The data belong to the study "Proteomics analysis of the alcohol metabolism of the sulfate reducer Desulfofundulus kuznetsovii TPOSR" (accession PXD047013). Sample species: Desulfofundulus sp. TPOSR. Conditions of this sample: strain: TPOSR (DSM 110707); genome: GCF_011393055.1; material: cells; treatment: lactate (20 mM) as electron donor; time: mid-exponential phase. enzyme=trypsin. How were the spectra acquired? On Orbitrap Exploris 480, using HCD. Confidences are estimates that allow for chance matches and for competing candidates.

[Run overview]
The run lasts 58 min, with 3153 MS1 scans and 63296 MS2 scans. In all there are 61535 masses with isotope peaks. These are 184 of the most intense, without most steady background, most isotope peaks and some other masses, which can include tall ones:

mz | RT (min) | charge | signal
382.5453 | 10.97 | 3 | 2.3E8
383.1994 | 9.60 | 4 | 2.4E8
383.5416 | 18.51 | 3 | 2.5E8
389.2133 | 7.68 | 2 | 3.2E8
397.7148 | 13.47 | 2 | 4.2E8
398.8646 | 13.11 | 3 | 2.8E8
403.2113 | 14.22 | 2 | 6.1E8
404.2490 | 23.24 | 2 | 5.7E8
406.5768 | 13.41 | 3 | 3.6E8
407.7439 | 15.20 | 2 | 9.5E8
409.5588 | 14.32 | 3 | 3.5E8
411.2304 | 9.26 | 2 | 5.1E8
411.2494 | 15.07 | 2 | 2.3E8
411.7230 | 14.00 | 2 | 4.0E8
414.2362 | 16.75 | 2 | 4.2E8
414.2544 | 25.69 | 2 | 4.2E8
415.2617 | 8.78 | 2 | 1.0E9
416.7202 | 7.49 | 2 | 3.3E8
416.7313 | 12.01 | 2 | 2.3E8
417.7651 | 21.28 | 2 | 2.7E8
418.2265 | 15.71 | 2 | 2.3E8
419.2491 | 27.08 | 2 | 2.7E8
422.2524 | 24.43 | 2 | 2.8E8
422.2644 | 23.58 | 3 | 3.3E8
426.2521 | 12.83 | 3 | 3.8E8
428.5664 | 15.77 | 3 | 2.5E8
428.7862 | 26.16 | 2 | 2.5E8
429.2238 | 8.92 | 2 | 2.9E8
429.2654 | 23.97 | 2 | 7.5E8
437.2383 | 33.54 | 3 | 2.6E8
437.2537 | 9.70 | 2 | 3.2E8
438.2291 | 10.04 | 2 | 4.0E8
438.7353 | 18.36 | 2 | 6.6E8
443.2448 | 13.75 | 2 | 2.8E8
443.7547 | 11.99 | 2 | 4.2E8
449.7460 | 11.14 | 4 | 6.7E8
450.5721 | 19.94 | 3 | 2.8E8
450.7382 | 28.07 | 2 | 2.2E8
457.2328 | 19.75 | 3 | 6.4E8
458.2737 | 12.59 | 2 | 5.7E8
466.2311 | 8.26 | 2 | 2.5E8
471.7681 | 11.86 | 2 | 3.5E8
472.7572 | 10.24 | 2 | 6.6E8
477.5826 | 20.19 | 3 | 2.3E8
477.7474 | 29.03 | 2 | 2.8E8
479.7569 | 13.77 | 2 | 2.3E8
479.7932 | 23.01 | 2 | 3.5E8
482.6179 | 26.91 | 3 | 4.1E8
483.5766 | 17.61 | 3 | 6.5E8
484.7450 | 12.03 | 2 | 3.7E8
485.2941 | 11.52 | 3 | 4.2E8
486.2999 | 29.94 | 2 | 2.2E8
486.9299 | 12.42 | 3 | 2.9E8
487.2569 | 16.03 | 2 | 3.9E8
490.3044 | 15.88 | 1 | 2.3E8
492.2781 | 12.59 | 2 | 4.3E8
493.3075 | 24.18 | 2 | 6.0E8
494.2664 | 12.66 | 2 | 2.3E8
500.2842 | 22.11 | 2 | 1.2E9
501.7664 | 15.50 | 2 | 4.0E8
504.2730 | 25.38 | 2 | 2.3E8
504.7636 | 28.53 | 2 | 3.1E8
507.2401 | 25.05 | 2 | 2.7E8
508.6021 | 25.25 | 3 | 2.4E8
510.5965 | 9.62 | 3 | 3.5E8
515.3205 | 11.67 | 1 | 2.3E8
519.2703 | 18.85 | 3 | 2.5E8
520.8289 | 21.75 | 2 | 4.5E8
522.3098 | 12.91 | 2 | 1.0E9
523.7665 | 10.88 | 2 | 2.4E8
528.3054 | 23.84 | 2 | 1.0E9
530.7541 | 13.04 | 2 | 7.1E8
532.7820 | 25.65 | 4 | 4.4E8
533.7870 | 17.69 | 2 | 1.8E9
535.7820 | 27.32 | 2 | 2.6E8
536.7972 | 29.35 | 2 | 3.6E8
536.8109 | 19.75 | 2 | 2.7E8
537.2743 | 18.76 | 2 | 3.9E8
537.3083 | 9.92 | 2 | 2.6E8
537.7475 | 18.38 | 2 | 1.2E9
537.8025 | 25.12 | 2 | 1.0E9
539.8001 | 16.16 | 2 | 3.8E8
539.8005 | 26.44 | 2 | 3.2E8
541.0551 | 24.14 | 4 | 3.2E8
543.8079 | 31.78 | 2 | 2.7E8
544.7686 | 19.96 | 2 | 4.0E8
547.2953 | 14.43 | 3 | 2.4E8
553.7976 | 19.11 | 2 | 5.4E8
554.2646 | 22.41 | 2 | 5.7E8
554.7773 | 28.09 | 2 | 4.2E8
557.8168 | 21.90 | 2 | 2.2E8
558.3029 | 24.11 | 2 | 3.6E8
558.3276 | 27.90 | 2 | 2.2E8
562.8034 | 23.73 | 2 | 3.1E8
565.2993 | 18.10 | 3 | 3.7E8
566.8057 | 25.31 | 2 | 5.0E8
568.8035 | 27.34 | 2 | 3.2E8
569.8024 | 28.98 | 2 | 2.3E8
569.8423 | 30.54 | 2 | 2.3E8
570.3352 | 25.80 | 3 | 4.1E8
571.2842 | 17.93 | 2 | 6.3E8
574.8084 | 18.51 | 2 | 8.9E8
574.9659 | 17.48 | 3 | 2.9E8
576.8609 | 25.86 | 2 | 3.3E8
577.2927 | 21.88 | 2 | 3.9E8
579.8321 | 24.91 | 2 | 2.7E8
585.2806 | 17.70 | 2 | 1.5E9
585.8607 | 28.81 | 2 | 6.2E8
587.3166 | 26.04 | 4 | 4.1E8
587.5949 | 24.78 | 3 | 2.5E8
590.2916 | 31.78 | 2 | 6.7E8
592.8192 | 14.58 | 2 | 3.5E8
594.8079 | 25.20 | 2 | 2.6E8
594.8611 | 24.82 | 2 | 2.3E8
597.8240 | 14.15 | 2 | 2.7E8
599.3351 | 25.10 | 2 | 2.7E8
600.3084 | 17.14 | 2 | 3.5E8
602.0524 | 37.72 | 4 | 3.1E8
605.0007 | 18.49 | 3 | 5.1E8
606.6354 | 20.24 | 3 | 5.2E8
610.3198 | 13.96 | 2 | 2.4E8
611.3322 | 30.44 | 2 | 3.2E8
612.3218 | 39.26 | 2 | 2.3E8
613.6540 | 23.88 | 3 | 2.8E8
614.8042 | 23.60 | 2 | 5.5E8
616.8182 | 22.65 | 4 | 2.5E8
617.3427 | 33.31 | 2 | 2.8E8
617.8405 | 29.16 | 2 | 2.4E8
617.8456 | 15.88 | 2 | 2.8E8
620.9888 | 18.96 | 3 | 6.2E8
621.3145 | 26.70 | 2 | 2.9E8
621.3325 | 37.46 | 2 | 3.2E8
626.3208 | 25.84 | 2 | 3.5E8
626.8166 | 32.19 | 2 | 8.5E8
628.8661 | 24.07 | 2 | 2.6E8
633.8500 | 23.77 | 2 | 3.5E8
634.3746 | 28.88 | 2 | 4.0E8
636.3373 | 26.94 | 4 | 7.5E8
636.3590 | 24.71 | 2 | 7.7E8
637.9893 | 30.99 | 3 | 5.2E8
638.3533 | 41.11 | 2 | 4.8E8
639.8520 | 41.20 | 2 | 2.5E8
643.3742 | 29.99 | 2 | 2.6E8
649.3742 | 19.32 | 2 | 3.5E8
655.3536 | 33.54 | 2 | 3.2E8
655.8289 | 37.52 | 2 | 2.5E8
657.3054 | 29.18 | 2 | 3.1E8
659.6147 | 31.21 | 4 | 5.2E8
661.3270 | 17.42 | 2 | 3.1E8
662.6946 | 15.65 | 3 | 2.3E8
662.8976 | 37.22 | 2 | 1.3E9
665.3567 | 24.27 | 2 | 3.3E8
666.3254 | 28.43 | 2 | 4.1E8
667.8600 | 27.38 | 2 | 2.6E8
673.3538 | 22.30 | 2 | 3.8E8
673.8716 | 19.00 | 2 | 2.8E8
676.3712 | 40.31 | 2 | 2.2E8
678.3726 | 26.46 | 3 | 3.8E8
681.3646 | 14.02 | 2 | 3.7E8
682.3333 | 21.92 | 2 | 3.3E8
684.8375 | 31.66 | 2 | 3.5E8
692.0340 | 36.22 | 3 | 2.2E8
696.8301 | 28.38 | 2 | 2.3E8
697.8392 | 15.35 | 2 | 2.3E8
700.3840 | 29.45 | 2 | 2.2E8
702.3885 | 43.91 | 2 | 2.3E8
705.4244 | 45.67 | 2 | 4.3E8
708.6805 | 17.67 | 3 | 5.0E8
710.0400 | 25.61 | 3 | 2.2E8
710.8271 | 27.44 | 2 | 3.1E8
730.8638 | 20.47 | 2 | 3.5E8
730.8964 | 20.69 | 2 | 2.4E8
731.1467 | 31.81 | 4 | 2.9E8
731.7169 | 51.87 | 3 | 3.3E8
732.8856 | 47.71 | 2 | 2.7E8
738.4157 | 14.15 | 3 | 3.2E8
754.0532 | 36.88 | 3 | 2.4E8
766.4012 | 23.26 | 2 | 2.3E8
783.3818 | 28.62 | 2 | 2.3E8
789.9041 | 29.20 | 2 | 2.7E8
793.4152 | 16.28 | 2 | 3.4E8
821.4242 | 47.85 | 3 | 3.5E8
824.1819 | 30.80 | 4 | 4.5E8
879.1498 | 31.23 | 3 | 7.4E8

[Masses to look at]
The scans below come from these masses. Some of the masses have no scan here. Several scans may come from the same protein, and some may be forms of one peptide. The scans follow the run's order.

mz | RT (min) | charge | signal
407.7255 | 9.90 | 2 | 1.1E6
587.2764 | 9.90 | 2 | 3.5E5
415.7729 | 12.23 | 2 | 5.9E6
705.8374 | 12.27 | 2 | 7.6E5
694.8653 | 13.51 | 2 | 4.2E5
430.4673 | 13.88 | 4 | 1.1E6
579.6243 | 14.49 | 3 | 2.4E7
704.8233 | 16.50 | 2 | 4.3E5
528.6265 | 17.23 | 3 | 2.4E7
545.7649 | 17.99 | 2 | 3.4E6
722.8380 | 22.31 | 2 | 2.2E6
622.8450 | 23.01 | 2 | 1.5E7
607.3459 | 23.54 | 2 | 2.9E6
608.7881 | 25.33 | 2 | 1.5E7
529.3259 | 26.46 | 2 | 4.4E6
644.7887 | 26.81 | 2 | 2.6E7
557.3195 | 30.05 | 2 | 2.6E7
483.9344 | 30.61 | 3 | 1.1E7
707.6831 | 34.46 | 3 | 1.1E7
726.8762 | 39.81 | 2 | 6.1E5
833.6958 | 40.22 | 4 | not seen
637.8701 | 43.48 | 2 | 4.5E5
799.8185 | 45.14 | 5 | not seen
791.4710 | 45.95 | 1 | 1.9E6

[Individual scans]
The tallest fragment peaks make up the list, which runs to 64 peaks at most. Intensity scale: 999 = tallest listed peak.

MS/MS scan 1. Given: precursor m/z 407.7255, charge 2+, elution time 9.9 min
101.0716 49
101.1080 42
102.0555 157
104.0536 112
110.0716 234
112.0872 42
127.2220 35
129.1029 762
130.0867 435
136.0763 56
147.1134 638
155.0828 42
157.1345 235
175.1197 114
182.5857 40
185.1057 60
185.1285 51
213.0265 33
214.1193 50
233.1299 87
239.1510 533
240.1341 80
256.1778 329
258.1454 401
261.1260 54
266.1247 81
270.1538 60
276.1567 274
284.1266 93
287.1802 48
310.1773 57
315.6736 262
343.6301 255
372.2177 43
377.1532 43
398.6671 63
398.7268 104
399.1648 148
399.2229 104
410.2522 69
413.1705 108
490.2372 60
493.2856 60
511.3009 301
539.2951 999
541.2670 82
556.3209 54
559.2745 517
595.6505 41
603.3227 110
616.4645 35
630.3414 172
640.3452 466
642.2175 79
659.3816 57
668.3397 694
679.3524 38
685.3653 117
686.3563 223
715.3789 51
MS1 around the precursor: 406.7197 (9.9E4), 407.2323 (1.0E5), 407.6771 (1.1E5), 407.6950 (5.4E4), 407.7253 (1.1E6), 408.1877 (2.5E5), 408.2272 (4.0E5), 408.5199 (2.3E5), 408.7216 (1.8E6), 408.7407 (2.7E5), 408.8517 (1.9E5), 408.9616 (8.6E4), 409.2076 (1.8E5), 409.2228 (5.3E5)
Ion assignments: 147.1134: y1 +K, 276.1567: y2 +E, 559.2745: y5 +PGE, 715.3789: y6 +R, 256.1778: b2 +VR, 410.2522: b4 +PG, 539.2951: b5 +E, 270.1538: b5²⁺, 668.3397: b6 +E, 129.1029: y1-H2O, 130.0867: y1-NH3, 258.1454: y2-H2O, 541.2670: y5-H2O, 239.1510: b2-NH3, 511.3009: a5, 640.3452: a6, 155.0828: int. PG, 284.1266: int. PGE, 413.1705: int. PGEE, 101.1080: immonium K, 102.0555: immonium E, 112.0872: immonium R-NH3
Candidate sequences:
  VRPGEEK - 0.98
From: Sporulation-control protein (SAMN02745219_00241, A0A1M6ARB1, Desulfofundulus thermosubterraneus)

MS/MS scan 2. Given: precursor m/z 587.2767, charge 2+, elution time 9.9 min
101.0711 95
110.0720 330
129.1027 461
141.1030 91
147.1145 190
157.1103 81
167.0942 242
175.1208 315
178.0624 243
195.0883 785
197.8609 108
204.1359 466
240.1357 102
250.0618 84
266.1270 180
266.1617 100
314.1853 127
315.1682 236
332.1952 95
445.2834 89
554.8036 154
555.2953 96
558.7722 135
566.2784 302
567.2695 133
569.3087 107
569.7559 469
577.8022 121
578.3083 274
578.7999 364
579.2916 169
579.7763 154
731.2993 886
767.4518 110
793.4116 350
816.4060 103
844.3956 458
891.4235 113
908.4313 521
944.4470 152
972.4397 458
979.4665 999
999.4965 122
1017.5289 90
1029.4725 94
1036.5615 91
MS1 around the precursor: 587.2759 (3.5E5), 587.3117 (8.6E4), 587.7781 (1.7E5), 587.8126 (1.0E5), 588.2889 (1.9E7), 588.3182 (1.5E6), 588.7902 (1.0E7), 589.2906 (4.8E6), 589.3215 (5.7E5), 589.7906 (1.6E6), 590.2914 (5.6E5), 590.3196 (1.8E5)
Ion assignments: 175.1208: y1 +R, 566.2784: y4 +YNN, 793.4116: y6 +NI, 908.4313: y7 +D, 979.4665: y8 +A, 558.7722: y9²⁺ +H, 195.0883: b2 +GH, 266.1270: b3 +A, 157.1103: y1-H2O, 167.0942: a2, 110.0720: immonium H
Candidate sequences:
  GHADNIYNNR - 0.99
From: Ribonuclease H (rnhA, A0A1M6J4T1, Desulfofundulus thermosubterraneus)

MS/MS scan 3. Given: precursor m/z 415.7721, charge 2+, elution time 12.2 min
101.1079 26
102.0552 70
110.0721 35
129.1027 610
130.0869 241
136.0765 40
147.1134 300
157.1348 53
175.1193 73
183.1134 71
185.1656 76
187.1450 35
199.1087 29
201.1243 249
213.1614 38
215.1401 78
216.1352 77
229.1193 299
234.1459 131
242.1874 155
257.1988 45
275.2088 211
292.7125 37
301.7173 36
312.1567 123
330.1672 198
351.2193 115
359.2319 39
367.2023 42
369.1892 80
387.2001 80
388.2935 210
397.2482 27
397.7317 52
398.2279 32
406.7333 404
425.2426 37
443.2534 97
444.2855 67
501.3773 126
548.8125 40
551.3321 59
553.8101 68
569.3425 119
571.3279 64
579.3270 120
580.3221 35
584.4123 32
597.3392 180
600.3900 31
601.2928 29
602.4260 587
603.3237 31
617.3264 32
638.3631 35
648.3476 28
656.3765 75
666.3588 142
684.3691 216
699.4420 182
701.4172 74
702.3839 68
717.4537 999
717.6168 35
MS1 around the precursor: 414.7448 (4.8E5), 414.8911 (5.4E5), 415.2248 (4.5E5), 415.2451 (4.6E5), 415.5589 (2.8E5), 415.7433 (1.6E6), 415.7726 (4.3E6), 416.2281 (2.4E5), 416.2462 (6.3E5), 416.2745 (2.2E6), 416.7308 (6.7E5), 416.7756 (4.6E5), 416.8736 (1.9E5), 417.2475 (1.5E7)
Ion assignments: 147.1134: y1 +K, 275.2088: y2 +K, 388.2935: y3 +I, 501.3773: y4 +I, 602.4260: y5 +T, 301.7173: y5²⁺, 717.4537: y6 +D, 359.2319: y6²⁺, 229.1193: b2 +ID, 330.1672: b3 +T, 443.2534: b4 +I, 129.1027: y1-H2O, 130.0869: y1-NH3, 257.1988: y2-H2O, 584.4123: y5-H2O, 292.7125: y5-H2O²⁺, 699.4420: y6-H2O, 312.1567: b3-H2O, 425.2426: b4-H2O, 201.1243: a2, 187.1450: int. TI-CO, 215.1401: int. TI, 242.1874: int. IK, 101.1079: immonium K
Candidate sequences:
  IDTIIKK - 0.95
From: Chaperonin GroEL (HSP60 family) (SAMN02745219_00085, A0A1M6AB89, Desulfofundulus thermosubterraneus)

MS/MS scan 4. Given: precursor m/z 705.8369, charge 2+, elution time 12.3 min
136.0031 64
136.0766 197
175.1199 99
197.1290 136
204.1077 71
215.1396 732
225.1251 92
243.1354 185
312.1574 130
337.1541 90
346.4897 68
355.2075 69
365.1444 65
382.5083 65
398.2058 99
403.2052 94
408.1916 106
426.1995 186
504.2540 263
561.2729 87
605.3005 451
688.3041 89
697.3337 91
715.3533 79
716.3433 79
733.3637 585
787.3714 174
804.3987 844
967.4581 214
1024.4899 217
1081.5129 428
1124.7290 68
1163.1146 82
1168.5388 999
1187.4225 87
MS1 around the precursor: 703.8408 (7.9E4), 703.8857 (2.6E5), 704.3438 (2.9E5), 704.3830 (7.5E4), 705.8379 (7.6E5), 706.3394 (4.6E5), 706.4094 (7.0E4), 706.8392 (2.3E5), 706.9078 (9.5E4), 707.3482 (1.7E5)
Ion assignments: 175.1199: y1 +R, 403.2052: y3 +NN, 504.2540: y4 +T, 605.3005: y5 +T, 733.3637: y6 +Q, 804.3987: y7 +A, 967.4581: y8 +Y, 1024.4899: y9 +G, 1081.5129: y10 +G, 1168.5388: y11 +S, 243.1354: b2 +EI, 715.3533: y6-H2O, 716.3433: y6-NH3, 787.3714: y7-NH3, 225.1251: b2-H2O, 312.1574: b3-H2O, 426.1995: b5-H2O, 215.1396: a2, 697.3337: precursor-NH3²⁺, 365.1444: int. SGGY, 136.0766: immonium Y
Candidate sequences:
  EISGGYAQTTNNR - 0.99
From: Ribonuclease H (rnhA, A0A1M6J4T1, Desulfofundulus thermosubterraneus)

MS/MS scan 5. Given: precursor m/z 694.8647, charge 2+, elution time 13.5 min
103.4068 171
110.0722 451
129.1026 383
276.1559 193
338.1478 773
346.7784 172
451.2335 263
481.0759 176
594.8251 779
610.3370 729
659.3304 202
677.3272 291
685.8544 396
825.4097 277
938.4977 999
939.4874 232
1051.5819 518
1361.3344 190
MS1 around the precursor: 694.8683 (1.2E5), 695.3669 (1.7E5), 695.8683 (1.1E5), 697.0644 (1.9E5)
Ion assignments: 276.1559: y2 +EK, 825.4097: y6, 938.4977: y7 +L, 1051.5819: y8 +I, 594.8251: y9²⁺ +H, 338.1478: b3 +AEH, 451.2335: b4 +I, 129.1026: y1-H2O, 685.8544: precursor-H2O²⁺, 110.0722: immonium H
Candidate sequences:
  AEHILTRYEEK - 0.99
From: UPF0122 protein SAMN02745219_02968 (SAMN02745219_02968, A0A1M6KU77, Desulfofundulus thermosubterraneus)

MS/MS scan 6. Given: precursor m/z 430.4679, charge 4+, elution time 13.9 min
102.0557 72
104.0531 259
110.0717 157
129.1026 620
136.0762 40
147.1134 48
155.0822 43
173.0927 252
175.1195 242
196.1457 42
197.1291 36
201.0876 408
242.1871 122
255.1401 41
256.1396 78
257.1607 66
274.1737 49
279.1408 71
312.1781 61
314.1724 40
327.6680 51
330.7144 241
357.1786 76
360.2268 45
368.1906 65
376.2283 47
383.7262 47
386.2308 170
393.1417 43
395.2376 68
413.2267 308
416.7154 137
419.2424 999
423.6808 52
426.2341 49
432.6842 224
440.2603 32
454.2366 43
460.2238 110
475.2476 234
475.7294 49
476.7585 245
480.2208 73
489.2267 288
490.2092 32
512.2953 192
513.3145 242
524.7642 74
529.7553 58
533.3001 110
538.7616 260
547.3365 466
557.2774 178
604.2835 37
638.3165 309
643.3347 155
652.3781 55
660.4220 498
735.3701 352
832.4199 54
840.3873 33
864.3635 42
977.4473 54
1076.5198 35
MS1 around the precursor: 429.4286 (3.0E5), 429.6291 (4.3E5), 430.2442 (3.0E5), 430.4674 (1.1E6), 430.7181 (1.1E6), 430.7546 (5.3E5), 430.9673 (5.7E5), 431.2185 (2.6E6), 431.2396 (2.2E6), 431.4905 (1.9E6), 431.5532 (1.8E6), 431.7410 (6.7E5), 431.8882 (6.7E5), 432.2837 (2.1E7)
Ion assignments: 175.1195: y1 +R, 312.1781: y2 +H, 413.2267: y3 +T, 512.2953: y4 +V, 643.3347: y5 +M, 864.3635: b8, 432.6842: b8²⁺, 977.4473: b9 +I, 489.2267: b9²⁺, 1076.5198: b10 +V, 538.7616: b10²⁺, 604.2835: b11²⁺ +M, 419.2424: y7-H2O²⁺, 423.6808: b8-H2O²⁺, 480.2208: b9-H2O²⁺, 529.7553: b10-H2O²⁺, 314.1724: int. AEI, 102.0557: immonium E, 104.0531: immonium M, 110.0717: immonium H
Candidate sequences:
  HT(-h2o)DGDRAEIVMVTHR - 0.25
  HTD(-h2o)GDRAEIVMVTHR - 0.25
  HTDGD(-h2o)RAEIVMVTHR - 0.20
  HTDGDRAE(-h2o)IVMVTHR - 0.15
Too few site-determining ions to place the modification firmly.
From: Homoserine dehydrogenase (SAMN02745219_03400, A0A1M6MCQ2, Desulfofundulus thermosubterraneus)

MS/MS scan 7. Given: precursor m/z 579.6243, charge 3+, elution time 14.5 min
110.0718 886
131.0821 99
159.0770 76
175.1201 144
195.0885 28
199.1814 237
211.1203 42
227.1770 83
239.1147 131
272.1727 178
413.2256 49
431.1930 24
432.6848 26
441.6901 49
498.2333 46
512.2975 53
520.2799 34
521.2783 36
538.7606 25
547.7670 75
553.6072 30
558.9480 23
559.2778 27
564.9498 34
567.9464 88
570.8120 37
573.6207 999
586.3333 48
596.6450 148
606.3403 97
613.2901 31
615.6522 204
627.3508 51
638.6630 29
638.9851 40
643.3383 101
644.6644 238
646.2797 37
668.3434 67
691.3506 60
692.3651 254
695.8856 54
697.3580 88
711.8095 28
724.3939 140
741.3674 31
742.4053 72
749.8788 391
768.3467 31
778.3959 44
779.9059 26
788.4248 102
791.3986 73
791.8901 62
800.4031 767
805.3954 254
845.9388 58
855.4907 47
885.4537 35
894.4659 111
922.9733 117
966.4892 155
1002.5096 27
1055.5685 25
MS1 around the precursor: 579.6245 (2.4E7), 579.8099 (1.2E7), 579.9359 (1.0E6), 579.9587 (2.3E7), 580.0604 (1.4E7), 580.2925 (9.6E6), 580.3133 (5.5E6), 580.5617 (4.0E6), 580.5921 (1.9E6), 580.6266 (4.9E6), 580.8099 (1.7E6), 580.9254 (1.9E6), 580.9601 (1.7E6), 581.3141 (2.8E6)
Ion assignments: 175.1201: y1 +R, 413.2256: y3 +TH, 512.2975: y4 +V, 643.3383: y5 +M, 742.4053: y6 +V, 855.4907: y7 +I, 1055.5685: y9 +AE, 606.3403: y10²⁺ +R, 692.3651: y12²⁺ +GD, 749.8788: y13²⁺ +D, 800.4031: y14²⁺ +T, 239.1147: b2 +HT, 441.6901: b8²⁺, 498.2333: b9²⁺ +I, 547.7670: b10²⁺ +V, 613.2901: b11²⁺ +M, 724.3939: y6-H2O, 741.3674: y13-NH3²⁺, 791.3986: y14-H2O²⁺, 791.8901: y14-NH3²⁺, 432.6848: b8-H2O²⁺, 538.7606: b10-H2O²⁺, 211.1203: a2, 573.6207: precursor-H2O³⁺, 110.0718: immonium H
Candidate sequences:
  HTDGDRAEIVMVTHR - 0.99
From: Homoserine dehydrogenase (SAMN02745219_03400, A0A1M6MCQ2, Desulfofundulus thermosubterraneus)

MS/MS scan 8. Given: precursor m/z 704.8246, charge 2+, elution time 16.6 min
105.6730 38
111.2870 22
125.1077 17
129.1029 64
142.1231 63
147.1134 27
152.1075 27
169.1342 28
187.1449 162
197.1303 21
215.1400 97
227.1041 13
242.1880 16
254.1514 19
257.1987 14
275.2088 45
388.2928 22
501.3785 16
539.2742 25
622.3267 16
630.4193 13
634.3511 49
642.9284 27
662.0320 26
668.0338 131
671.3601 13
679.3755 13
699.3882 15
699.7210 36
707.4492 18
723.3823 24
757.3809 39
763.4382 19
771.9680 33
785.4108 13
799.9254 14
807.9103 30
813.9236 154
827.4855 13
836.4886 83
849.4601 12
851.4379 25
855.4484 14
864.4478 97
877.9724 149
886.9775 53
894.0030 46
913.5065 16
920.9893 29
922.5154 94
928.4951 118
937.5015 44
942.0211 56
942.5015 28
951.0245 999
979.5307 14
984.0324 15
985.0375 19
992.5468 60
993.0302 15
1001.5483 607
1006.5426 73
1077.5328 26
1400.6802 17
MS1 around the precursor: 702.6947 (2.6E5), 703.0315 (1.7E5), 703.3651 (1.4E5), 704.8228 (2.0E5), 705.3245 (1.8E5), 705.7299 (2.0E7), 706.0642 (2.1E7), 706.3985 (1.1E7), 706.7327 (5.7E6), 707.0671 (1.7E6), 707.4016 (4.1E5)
Ion assignments: 622.3267: y5, 723.3823: y6 +T, 851.4379: y7 +Q, 1077.5328: y9 +PE, 539.2742: y9²⁺
Candidate sequences:
  TDDPEQTVNYAR - 0.90
From: 7,8-dihydroneopterin aldolase (SAMN02745219_01053, A0A1M6DYI6, Desulfofundulus thermosubterraneus)

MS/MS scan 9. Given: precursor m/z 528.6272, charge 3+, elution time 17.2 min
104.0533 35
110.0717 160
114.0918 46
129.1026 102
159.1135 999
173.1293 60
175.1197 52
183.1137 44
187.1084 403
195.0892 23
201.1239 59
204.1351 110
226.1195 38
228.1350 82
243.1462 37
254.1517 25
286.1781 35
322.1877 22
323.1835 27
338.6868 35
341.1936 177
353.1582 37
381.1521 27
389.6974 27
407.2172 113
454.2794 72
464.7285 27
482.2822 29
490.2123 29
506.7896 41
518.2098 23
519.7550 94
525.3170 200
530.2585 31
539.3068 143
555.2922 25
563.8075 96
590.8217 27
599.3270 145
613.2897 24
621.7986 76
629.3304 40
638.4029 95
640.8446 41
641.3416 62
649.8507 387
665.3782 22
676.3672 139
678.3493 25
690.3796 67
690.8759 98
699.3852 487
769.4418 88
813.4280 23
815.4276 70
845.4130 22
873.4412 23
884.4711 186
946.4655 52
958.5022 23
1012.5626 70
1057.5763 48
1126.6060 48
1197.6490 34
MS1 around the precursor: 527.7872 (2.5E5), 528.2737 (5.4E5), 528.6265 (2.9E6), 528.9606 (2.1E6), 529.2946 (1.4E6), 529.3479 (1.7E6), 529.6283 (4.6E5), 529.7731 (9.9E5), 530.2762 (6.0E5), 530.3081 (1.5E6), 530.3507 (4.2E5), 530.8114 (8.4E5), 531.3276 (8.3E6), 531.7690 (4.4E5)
Ion assignments: 204.1351: y2 +GK, 341.1936: y3 +H, 454.2794: y4 +L, 525.3170: y5 +A, 638.4029: y6 +I, 769.4418: y7 +M, 884.4711: y8 +D, 1012.5626: y9 +K, 506.7896: y9²⁺, 1126.6060: y10 +N, 563.8075: y10²⁺, 1197.6490: y11 +A, 599.3270: y11²⁺, 649.8507: y12²⁺ +T, 699.3852: y13²⁺ +V, 187.1084: b2 +SV, 286.1781: b3 +V, 815.4276: b8, 946.4655: b9 +M, 690.8759: b13²⁺, 129.1026: y1-H2O, 323.1835: y3-H2O, 555.2922: y10-NH3²⁺, 640.8446: y12-H2O²⁺, 641.3416: y12-NH3²⁺, 690.3796: y13-H2O²⁺, 464.7285: b9-H2O²⁺, 159.1135: a2, 173.1293: int. VT-CO, 183.1137: int. VT-H2O, 195.0892: int. HG, 201.1239: int. VT, 243.1462: int. NK, 322.1877: int. ALH, 104.0533: immonium M, 110.0717: immonium H
Candidate sequences:
  SVVTANKDMIALHGK - 0.99
From: Homoserine dehydrogenase (SAMN02745219_03400, A0A1M6MCQ2, Desulfofundulus thermosubterraneus)

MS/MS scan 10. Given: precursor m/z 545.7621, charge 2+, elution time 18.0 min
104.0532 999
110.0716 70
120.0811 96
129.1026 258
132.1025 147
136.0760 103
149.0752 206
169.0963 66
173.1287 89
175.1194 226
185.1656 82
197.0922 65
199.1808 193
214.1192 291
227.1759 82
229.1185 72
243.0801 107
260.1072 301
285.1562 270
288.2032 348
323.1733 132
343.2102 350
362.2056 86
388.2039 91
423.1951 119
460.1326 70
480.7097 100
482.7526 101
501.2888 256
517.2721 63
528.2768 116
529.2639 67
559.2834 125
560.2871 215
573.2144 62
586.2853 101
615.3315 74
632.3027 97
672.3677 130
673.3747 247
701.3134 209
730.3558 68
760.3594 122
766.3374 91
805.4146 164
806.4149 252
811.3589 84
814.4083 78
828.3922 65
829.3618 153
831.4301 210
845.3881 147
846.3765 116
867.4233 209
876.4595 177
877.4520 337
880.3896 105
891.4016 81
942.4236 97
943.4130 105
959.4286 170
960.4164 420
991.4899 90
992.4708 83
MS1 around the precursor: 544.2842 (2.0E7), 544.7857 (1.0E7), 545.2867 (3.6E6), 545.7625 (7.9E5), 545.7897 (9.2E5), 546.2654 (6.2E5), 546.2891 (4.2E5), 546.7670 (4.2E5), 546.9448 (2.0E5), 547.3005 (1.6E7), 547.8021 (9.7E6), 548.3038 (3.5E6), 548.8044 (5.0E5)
Ion assignments: 132.1025: y1 +L, 831.4301: y7, 260.1072: b2 +MQ, 388.2039: b3 +K, 501.2888: b4 +I, 615.3315: b5 +N, 730.3558: b6 +D, 845.3881: b7 +D, 423.1951: b7²⁺, 959.4286: b8 +N, 229.1185: y2-NH3, 573.2144: y5-NH3, 814.4083: y7-NH3, 243.0801: b2-NH3, 104.0532: immonium M
Candidate sequences:
  MQKINDDNL - 0.90
From: Methyl-accepting chemotaxis protein (MCP) signalling domain-containing protein (SAMN02745219_00169, A0A1M6AJB6, Desulfofundulus thermosubterraneus)
Probable co-eluting peptide: VNAMITDPAR, charge 2, m/z 544.28; its peaks: 175.1194: y1, 214.1192: b2, 285.1562: b3, 343.2102: y3, 559.2834: y5, 672.3677: y6

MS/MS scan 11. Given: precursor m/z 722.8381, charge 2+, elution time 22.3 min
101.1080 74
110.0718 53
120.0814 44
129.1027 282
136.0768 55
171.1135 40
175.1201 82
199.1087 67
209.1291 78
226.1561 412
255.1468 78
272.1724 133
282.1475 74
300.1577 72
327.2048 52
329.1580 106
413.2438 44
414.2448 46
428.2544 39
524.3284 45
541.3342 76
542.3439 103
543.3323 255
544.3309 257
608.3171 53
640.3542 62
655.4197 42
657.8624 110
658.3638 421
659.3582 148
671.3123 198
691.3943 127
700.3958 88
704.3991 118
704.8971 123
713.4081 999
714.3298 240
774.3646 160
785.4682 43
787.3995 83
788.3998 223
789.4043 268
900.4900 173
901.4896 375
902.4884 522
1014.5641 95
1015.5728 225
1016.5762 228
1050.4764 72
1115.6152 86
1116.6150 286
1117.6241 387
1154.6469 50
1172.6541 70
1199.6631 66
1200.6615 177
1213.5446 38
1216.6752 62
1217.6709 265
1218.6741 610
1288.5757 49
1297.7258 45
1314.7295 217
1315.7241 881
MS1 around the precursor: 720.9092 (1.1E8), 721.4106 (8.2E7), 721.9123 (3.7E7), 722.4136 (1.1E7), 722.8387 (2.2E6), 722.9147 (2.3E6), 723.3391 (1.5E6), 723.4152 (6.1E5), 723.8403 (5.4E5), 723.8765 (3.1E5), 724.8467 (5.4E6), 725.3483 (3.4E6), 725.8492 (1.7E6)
Ion assignments: 175.1201: y1 +R, 774.3646: y6, 1288.5757: y12, 329.1580: b3 +RGD, 671.3123: b7, 1050.4764: b10 +TMF, 1213.5446: b11 +Y, 714.3298: precursor-NH3²⁺, 120.0814: immonium F, 136.0768: immonium Y
Candidate sequences:
  RGDAVGDTMFYGR - 0.70
From: Homoserine dehydrogenase (SAMN02745219_03400, A0A1M6MCQ2, Desulfofundulus thermosubterraneus), if the peptide is right

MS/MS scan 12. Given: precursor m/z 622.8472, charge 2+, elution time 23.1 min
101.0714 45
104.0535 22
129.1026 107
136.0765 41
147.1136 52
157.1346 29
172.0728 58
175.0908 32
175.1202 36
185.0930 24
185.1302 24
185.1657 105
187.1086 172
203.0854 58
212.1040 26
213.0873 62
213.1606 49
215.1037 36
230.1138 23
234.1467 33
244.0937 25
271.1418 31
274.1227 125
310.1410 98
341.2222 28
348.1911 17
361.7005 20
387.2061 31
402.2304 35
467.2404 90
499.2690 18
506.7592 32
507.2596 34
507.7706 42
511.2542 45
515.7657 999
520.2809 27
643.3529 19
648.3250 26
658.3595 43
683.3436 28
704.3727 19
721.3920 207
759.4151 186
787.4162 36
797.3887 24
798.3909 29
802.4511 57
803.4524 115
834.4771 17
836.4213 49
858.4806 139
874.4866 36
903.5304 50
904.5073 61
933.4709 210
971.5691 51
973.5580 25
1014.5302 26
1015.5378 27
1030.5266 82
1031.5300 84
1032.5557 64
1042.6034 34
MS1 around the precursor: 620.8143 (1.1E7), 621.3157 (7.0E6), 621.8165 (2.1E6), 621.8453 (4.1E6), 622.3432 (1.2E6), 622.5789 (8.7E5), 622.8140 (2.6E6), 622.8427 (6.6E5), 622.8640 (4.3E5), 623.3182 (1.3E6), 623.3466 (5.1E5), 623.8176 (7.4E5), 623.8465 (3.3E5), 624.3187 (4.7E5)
Ion assignments: 175.1202: y1 +R, 658.3595: y6, 759.4151: y7 +T, 858.4806: y8 +V, 971.5691: y9 +L, 1042.6034: y10 +A, 203.0854: b2 +MA, 274.1227: b3 +A, 387.2061: b4 +L, 175.0908: a2, 104.0535: immonium M
Candidate sequences:
  MAALVTNANAIR - 0.99
From: Chaperonin GroEL (HSP60 family) (SAMN02745219_00085, A0A1M6AB89, Desulfofundulus thermosubterraneus)

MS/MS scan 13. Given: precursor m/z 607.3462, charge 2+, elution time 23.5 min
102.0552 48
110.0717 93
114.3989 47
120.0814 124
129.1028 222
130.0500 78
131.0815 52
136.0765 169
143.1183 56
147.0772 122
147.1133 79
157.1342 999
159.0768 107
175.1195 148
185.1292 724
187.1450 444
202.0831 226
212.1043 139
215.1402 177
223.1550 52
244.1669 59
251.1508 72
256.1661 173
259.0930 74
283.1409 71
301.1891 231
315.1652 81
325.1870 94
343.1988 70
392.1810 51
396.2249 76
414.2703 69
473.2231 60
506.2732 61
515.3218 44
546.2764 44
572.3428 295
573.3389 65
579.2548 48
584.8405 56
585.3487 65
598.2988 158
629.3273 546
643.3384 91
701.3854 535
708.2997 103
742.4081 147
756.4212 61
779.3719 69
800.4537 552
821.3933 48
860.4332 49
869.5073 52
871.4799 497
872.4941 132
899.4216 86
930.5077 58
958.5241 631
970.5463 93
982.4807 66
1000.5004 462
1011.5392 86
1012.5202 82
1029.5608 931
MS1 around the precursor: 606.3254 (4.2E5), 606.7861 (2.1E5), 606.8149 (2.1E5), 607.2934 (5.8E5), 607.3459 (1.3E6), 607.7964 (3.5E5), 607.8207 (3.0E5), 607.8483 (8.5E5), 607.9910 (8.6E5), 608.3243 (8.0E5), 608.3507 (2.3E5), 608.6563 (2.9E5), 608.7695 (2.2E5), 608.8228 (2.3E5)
Ion assignments: 147.1133: y1 +K, 244.1669: y2 +P, 301.1891: y3 +G, 414.2703: y4 +L, 515.3218: y5 +T, 572.3428: y6 +G, 701.3854: y7 +E, 800.4537: y8 +V, 958.5241: y10 +SA, 1029.5608: y11 +A, 185.1292: b2 +AI, 256.1661: b3 +A, 343.1988: b4 +S, 129.1028: y1-H2O, 325.1870: b4-H2O, 396.2249: b5-H2O, 157.1342: a2, 131.0815: int. AS-CO, 159.0768: int. AS, 102.0552: immonium E
Candidate sequences:
  AIASAVEGTLGPK - 0.99
From: Chaperonin GroEL (HSP60 family) (SAMN02745219_00085, A0A1M6AB89, Desulfofundulus thermosubterraneus)
Probable co-eluting peptide: TLEELPVEER, charge 2, m/z 607.82; its peaks: 175.1195: y1, 215.1402: b2, 473.2231: b4, 629.3273: y5, 742.4081: y6, 1000.5004: y8

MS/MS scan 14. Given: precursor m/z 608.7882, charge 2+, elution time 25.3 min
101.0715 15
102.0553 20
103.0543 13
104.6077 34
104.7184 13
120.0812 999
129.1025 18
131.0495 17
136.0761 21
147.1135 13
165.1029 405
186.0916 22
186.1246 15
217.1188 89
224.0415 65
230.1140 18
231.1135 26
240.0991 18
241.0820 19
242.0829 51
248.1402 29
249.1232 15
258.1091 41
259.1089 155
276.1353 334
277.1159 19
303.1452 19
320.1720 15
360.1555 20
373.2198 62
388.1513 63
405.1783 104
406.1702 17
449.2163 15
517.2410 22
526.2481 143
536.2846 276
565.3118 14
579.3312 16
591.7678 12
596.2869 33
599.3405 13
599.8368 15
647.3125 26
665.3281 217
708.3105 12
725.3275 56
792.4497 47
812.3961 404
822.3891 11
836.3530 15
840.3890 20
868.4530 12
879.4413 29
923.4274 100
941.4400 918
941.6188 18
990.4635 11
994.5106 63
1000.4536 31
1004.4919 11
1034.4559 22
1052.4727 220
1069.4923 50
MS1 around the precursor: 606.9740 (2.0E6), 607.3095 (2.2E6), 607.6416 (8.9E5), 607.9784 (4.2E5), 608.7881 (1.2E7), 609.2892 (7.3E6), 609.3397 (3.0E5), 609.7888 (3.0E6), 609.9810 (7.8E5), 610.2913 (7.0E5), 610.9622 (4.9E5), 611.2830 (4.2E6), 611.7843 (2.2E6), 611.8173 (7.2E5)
Ion assignments: 217.1188: y2 +PT, 373.2198: y3 +R, 536.2846: y4 +Y, 665.3281: y5 +E, 812.3961: y6 +F, 941.4400: y7 +E, 1069.4923: y8 +Q, 276.1353: b2 +FQ, 405.1783: b3 +E, 1000.4536: b7, 102.0553: y1-H2O, 647.3125: y5-H2O, 923.4274: y7-H2O, 1052.4727: y8-NH3, 526.2481: y8-H2O²⁺, 259.1089: b2-NH3, 388.1513: b3-NH3, 248.1402: a2, 230.1140: int. QE-CO, 240.0991: int. QE-H2O, 258.1091: int. QE, 320.1720: int. YR, 449.2163: int. EYR, 596.2869: int. FEYR, 101.0715: immonium Q, 120.0812: immonium F, 136.0761: immonium Y
Candidate sequences:
  FQEFEYRPT - 0.99
From: Sporulation-control protein (SAMN02745219_00241, A0A1M6ARB1, Desulfofundulus thermosubterraneus)

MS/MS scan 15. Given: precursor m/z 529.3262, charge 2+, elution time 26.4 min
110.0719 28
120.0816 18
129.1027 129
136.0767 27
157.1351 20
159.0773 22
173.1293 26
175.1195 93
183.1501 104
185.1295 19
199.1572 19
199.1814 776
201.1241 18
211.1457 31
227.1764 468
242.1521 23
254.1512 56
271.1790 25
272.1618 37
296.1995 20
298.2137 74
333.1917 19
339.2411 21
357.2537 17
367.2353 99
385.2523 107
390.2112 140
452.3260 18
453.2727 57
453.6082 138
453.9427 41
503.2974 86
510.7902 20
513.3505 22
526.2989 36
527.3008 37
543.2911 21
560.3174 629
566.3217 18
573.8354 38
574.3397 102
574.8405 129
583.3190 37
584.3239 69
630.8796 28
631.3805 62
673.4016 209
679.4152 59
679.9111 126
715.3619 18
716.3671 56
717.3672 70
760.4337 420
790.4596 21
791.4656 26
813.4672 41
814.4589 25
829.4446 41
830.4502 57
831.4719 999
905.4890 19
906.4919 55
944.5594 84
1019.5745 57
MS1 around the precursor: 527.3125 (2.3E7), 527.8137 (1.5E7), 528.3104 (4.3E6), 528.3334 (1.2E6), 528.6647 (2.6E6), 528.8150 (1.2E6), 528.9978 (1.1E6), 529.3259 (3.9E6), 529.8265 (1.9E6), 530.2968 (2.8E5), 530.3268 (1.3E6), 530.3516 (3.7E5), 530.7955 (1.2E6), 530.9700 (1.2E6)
Ion assignments: 175.1195: y1 +R, 333.1917: y3 +SA, 390.2112: y4 +G, 503.2974: y5 +I, 560.3174: y6 +G, 673.4016: y7 +I, 760.4337: y8 +S, 831.4719: y9 +A, 944.5594: y10 +L, 227.1764: b2 +LL, 298.2137: b3 +A, 543.2911: y6-NH3, 813.4672: y9-H2O, 367.2353: b4-H2O, 199.1814: a2, 157.1351: int. LA-CO, 159.0773: int. AS, 173.1293: int. SI-CO, 185.1295: int. LA, 201.1241: int. SI, 254.1512: int. LAS-H2O, 272.1618: int. LAS
Candidate sequences:
  LLASIGIGSAR - 0.99
From: Sporulation-control protein (SAMN02745219_00241, A0A1M6ARB1, Desulfofundulus thermosubterraneus)

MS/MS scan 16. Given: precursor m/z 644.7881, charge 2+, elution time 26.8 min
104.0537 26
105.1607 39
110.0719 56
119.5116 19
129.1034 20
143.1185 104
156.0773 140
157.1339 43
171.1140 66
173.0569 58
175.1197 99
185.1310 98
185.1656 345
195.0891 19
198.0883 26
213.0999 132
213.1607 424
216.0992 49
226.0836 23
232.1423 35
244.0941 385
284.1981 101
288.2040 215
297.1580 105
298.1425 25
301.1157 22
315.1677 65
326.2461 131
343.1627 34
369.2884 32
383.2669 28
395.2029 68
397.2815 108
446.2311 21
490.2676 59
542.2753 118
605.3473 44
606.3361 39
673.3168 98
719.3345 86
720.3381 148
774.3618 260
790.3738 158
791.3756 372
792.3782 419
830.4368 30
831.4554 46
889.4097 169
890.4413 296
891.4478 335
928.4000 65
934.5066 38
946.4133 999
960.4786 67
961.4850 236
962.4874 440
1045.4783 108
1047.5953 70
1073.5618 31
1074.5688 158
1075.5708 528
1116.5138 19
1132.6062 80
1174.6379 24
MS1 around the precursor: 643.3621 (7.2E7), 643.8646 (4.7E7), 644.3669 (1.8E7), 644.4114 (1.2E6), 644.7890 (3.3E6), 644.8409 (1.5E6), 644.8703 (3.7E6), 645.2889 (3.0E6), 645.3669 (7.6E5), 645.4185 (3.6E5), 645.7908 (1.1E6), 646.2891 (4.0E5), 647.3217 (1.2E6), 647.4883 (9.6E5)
Ion assignments: 175.1197: y1 +R, 232.1423: y2 +G, 395.2029: y3 +Y, 542.2753: y4 +F, 673.3168: y5 +M, 774.3618: y6 +T, 946.4133: y8 +GD, 1045.4783: y9 +V, 1116.5138: y10 +A, 173.0569: b2 +GD, 244.0941: b3 +A, 343.1627: b4 +V, 928.4000: y8-H2O, 226.0836: b3-H2O, 216.0992: a3, 315.1677: a4, 104.0537: immonium M
Candidate sequences:
  GDAVGDTMFYGR - 0.99
From: Homoserine dehydrogenase (SAMN02745219_03400, A0A1M6MCQ2, Desulfofundulus thermosubterraneus)
Probable co-eluting peptide: LVLAVANDSDIR, charge 2, m/z 643.36; its peaks: 213.1607: b2, 288.2040: y2, 326.2461: b3, 397.2815: b4, 490.2676: y4, 719.3345: y6, 790.3738: y7, 960.4786: y9, 1073.5618: y10

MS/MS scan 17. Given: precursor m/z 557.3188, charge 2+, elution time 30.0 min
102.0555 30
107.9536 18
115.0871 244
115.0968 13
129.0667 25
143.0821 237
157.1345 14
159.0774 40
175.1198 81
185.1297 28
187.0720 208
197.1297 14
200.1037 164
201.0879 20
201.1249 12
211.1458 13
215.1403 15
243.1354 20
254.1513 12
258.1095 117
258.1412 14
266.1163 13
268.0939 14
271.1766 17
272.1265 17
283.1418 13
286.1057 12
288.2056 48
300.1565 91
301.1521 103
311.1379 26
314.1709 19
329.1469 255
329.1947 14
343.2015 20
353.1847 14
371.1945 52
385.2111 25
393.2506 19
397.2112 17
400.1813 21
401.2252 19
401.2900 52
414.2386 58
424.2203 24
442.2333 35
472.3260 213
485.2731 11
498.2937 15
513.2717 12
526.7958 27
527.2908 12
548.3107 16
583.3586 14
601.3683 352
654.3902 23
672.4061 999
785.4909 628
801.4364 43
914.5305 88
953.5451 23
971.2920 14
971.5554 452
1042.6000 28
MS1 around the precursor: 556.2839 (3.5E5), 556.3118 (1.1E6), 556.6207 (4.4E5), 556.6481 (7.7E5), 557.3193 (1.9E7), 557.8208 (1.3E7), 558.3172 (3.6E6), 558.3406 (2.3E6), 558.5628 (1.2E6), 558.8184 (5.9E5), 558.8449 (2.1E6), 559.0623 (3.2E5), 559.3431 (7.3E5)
Ion assignments: 175.1198: y1 +R, 288.2056: y2 +L, 401.2900: y3 +I, 472.3260: y4 +A, 601.3683: y5 +E, 672.4061: y6 +A, 785.4909: y7 +I, 393.2506: y7²⁺, 914.5305: y8 +E, 971.5554: y9 +G, 1042.6000: y10 +A, 143.0821: b2 +AA, 200.1037: b3 +G, 329.1469: b4 +E, 442.2333: b5 +I, 513.2717: b6 +A, 271.1766: y2-NH3, 583.3586: y5-H2O, 654.3902: y6-H2O, 953.5451: y9-H2O, 311.1379: b4-H2O, 424.2203: b5-H2O, 115.0871: a2, 301.1521: a4, 414.2386: a5, 485.2731: a6, 548.3107: precursor-H2O²⁺, 129.0667: int. AG, 157.1345: int. IA-CO, 159.0774: int. GE-CO, 185.1297: int. IA, 187.0720: int. GE, 201.0879: int. AE, 215.1403: int. EI-CO, 243.1354: int. EI, 258.1095: int. AGE, 272.1265: int. AEA, 300.1565: int. GEI, 314.1709: int. EIA, 371.1945: int. AGEI, 385.2111: int. IAEA, 102.0555: immonium E
Candidate sequences:
  AAGEIAEAILR - 0.99
From: Chaperonin GroEL (HSP60 family) (SAMN02745219_00085, A0A1M6AB89, Desulfofundulus thermosubterraneus)

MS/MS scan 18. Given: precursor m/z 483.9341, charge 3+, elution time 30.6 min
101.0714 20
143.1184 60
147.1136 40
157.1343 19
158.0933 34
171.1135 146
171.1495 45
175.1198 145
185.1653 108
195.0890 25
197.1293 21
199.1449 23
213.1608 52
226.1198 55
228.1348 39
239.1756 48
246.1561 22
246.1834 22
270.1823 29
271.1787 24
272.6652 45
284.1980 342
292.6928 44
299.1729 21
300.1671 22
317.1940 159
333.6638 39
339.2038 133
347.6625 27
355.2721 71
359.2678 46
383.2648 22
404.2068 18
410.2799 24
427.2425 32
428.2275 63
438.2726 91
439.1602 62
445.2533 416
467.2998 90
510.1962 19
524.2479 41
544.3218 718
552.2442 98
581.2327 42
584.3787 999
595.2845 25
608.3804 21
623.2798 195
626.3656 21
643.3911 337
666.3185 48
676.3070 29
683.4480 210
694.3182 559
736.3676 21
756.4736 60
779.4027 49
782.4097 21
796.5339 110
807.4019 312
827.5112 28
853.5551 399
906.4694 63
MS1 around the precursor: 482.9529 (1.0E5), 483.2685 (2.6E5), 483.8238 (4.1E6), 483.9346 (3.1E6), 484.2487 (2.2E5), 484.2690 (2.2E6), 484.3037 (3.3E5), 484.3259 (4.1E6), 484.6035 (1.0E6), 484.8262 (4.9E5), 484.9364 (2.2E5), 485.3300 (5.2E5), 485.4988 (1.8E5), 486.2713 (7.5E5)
Ion assignments: no ion series assigned
Candidate sequences: unidentified

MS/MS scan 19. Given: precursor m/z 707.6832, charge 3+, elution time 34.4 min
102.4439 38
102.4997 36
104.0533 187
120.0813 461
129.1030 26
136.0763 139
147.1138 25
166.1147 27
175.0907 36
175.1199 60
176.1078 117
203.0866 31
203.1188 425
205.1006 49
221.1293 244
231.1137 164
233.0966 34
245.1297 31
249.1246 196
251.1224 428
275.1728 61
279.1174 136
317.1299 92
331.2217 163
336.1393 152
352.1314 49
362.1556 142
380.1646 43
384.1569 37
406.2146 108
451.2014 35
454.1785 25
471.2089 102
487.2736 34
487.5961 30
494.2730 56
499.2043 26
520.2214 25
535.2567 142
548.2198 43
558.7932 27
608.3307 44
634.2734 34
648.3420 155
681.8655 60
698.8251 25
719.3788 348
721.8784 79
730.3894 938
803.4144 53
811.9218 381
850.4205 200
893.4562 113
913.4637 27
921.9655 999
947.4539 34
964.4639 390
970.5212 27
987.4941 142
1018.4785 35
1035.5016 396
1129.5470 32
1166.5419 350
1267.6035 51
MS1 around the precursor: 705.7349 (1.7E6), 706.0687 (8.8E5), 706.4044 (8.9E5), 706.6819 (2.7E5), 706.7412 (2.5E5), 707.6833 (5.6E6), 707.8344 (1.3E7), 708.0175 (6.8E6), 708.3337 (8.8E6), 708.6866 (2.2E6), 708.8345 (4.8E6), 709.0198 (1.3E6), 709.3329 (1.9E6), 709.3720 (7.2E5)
Ion assignments: 175.1199: y1 +R, 331.2217: y2 +R, 166.1147: y2²⁺, 494.2730: y9²⁺, 558.7932: y10²⁺ +E, 608.3307: y11²⁺ +V, 681.8655: y12²⁺ +F, 730.3894: y13²⁺ +P, 811.9218: y14²⁺ +Y, 893.4562: y15²⁺ +Y, 921.9655: y16²⁺ +G, 987.4941: y17²⁺ +M, 279.1174: b2 +FM, 336.1393: b3 +G, 499.2043: b4 +Y, 721.8784: y13-NH3²⁺, 803.4144: y14-NH3²⁺, 251.1224: a2, 471.2089: a4, 245.1297: int. PF, 352.1314: int. MGY, 384.1569: int. GYY, 104.0533: immonium M, 120.0813: immonium F, 136.0763: immonium Y
Candidate sequences:
  FMGYYPFVEGQVVTGDRR - 0.99
From: Riboflavin biosynthesis protein (SAMN02745219_00311, A0A1M6B508, Desulfofundulus thermosubterraneus)
Probable co-eluting peptide: FTMANMAIEMGAK, charge 2, m/z 707.83; its peaks: 147.1138: y1, 249.1246: b2, 275.1728: y3, 380.1646: b3, 406.2146: y4, 451.2014: b4, 535.2567: y5, 648.3420: y6, 719.3788: y7, 850.4205: y8, 964.4639: y9, 1035.5016: y10, 1166.5419: y11

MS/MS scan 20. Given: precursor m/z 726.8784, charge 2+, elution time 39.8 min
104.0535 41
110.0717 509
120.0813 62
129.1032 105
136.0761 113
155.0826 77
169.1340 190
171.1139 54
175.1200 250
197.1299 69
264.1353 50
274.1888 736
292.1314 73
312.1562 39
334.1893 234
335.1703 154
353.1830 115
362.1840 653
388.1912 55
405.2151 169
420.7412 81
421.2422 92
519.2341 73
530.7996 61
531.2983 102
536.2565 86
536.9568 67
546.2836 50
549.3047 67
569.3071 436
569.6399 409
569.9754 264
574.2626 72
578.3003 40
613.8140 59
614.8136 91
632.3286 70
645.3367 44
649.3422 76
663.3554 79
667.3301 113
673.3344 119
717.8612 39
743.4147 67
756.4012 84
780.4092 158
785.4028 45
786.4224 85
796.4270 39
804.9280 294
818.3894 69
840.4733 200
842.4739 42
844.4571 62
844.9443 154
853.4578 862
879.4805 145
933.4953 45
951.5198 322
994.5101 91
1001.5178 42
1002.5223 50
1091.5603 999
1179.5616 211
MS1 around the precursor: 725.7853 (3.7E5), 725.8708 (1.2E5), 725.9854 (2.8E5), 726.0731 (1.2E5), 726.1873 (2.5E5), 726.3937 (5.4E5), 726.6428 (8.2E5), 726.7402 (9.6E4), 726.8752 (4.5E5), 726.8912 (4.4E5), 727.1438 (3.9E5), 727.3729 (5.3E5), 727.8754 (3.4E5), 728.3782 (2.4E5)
Ion assignments: 175.1200: y1 +R, 274.1888: y2 +V, 667.3301: y5 +FMD, 780.4092: y6 +I, 879.4805: y7 +V, 994.5101: y8 +D, 1091.5603: y9 +P, 546.2836: y9²⁺, 614.8136: y10²⁺ +H, 362.1840: b3 +(pyro)-QIH, 574.2626: b5 +PD, 673.3344: b6 +V, 786.4224: b7 +I, 933.4953: b8 +F, 1179.5616: b10 +MD, 197.1299: a2, 334.1893: a3, 645.3367: a6, 717.8612: precursor-H2O²⁺, 312.1562: int. PDV, 104.0535: immonium M, 110.0717: immonium H, 120.0813: immonium F
Candidate sequences:
  (pyro)-QIHPDVIFMDVR - 0.90
From: Stage 0 sporulation protein A homolog (SAMN02745219_02646, A0A1M6JLR9, Desulfofundulus thermosubterraneus)
Probable co-eluting peptide: QYLMIPGPTPVPPSVVAAMSRPMIGHR, charge 4, m/z 726.39; its peaks: 292.1314: b2, 405.2151: b3, 536.2565: b4, 649.3422: b5, 1001.5178: b9

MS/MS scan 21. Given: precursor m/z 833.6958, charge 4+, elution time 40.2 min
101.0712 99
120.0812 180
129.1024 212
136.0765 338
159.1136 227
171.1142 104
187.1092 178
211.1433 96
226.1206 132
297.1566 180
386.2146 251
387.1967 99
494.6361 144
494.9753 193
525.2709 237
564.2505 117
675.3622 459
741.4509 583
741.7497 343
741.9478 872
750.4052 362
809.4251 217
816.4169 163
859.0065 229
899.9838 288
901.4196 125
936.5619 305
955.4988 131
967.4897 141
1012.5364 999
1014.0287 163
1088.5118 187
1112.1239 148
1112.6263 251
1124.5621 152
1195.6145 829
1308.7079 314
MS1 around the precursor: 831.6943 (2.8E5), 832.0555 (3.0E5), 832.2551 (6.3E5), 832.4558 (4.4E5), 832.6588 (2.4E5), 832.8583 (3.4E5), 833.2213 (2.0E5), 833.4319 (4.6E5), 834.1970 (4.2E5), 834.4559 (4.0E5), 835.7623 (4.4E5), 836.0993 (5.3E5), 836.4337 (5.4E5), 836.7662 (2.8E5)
Ion assignments: 386.2146: y3 +PNR, 936.5619: y8, 750.4052: y13²⁺, 899.9838: y16²⁺ +AID, 1012.5364: y18²⁺ +PQ, 675.3622: y18³⁺, 809.4251: b6, 967.4897: b8 +TG, 1195.6145: b10 +LD, 1308.7079: b11 +I, 955.4988: y17-NH3²⁺, 171.1142: int. GL, 211.1433: int. IP, 226.1206: int. PQ, 297.1566: int. PQA, 525.2709: int. PQAID, 101.0712: immonium Q, 120.0812: immonium F, 136.0765: immonium Y
Candidate sequences:
  TRYFLQTGLDIPQAIDPVDHDPIQIVPNR - 0.90
From: Sporulation-control protein (SAMN02745219_00241, A0A1M6ARB1, Desulfofundulus thermosubterraneus)

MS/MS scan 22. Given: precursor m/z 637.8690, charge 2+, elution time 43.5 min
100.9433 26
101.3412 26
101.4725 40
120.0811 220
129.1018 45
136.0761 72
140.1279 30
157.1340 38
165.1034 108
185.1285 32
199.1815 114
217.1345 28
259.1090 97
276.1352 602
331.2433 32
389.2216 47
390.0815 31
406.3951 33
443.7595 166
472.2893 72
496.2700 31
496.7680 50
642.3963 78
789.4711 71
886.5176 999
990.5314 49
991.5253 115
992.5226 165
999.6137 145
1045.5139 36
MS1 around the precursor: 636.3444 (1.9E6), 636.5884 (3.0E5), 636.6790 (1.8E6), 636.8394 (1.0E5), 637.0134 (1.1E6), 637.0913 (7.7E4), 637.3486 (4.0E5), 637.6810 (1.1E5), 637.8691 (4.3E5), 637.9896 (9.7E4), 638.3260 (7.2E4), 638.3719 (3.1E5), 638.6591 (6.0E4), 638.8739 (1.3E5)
Ion assignments: 472.2893: y4, 642.3963: y6 +GL, 789.4711: y7 +F, 886.5176: y8 +P, 443.7595: y8²⁺, 999.6137: y9 +I, 276.1352: b2 +FQ, 389.2216: b3 +I, 259.1090: b2-NH3, 120.0811: immonium F
Candidate sequences:
  FQIPFGLPISR - 0.99
From: Sporulation-control protein (SAMN02745219_00241, A0A1M6ARB1, Desulfofundulus thermosubterraneus)

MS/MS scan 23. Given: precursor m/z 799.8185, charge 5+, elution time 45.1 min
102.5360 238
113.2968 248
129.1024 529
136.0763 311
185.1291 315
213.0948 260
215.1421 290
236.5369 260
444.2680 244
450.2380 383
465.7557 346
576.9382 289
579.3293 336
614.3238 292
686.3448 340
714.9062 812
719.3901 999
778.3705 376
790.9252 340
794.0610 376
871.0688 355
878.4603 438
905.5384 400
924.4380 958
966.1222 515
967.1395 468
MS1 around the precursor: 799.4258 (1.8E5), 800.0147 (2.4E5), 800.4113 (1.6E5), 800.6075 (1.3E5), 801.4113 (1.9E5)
Ion assignments: no ion series assigned
Candidate sequences: not identified

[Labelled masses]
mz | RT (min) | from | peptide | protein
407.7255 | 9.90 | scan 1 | VRPGEEK | Sporulation-control protein (A0A1M6ARB1)
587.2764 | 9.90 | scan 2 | GHADNIYNNR | rnhA
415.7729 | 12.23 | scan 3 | IDTIIKK | Chaperonin GroEL (HSP60 family) (A0A1M6AB89)
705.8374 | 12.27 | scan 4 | EISGGYAQTTNNR | rnhA
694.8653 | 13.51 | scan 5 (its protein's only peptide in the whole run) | AEHILTRYEEK | UPF0122 protein SAMN02745219_02968 (A0A1M6KU77) (rests on one peptide)
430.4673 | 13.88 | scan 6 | HT(-h2o)DGDRAEIVMVTHR (site uncertain) | Homoserine dehydrogenase (A0A1M6MCQ2)
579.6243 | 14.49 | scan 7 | HTDGDRAEIVMVTHR | Homoserine dehydrogenase (A0A1M6MCQ2)
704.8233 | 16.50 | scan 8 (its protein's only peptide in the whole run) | TDDPEQTVNYAR | 7,8-dihydroneopterin aldolase (A0A1M6DYI6) (rests on one peptide)
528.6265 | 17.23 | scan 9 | SVVTANKDMIALHGK | Homoserine dehydrogenase (A0A1M6MCQ2)
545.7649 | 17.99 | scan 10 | MQKINDDNL | Methyl-accepting chemotaxis protein (MCP) signalling domain-containing protein (A0A1M6AJB6)
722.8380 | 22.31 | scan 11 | RGDAVGDTMFYGR (uncertain) | Homoserine dehydrogenase (A0A1M6MCQ2), if the peptide is right
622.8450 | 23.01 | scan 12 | MAALVTNANAIR | Chaperonin GroEL (HSP60 family) (A0A1M6AB89)
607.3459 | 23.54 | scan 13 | AIASAVEGTLGPK | Chaperonin GroEL (HSP60 family) (A0A1M6AB89)
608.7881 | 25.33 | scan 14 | FQEFEYRPT | Sporulation-control protein (A0A1M6ARB1)
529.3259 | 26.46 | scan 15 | LLASIGIGSAR | Sporulation-control protein (A0A1M6ARB1)
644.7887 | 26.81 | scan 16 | GDAVGDTMFYGR | Homoserine dehydrogenase (A0A1M6MCQ2)
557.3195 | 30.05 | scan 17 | AAGEIAEAILR | Chaperonin GroEL (HSP60 family) (A0A1M6AB89)
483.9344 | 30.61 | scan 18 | unknown | -
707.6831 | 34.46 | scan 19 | FMGYYPFVEGQVVTGDRR | Riboflavin biosynthesis protein (A0A1M6B508)
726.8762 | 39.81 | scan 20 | (pyro)-QIHPDVIFMDVR | Stage 0 sporulation protein A homolog (A0A1M6JLR9)
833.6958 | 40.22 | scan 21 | TRYFLQTGLDIPQAIDPVDHDPIQIVPNR | Sporulation-control protein (A0A1M6ARB1)
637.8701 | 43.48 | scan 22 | FQIPFGLPISR | Sporulation-control protein (A0A1M6ARB1)
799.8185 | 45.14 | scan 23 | unknown | -
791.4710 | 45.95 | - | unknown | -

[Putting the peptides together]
- Scans 1, 14, 15, 21 and 22: 5 peptides of Sporulation-control protein (SAMN02745219_00241, A0A1M6ARB1, Desulfofundulus thermosubterraneus). These scans cover residues 5-15, 83-89, 95-105, 108-136 and 163-171 of its 229 residues.
- Scans 2 and 4: 2 peptides of Ribonuclease H (rnhA, A0A1M6J4T1, Desulfofundulus thermosubterraneus). These scans cover residues 36-48 and 126-135 of its 157 residues.
- Scans 3, 12, 13 and 17: 4 peptides of Chaperonin GroEL (HSP60 family) (SAMN02745219_00085, A0A1M6AB89, Desulfofundulus thermosubterraneus). These scans cover residues 17-41 and 491-508 of its 522 residues.
- Scans 6, 7, 9 and 16: 3 peptides of Homoserine dehydrogenase (SAMN02745219_03400, A0A1M6MCQ2, Desulfofundulus thermosubterraneus). These scans cover residues 100-114, 289-300 and 384-398 of its 429 residues. Scan 11 may belong here too.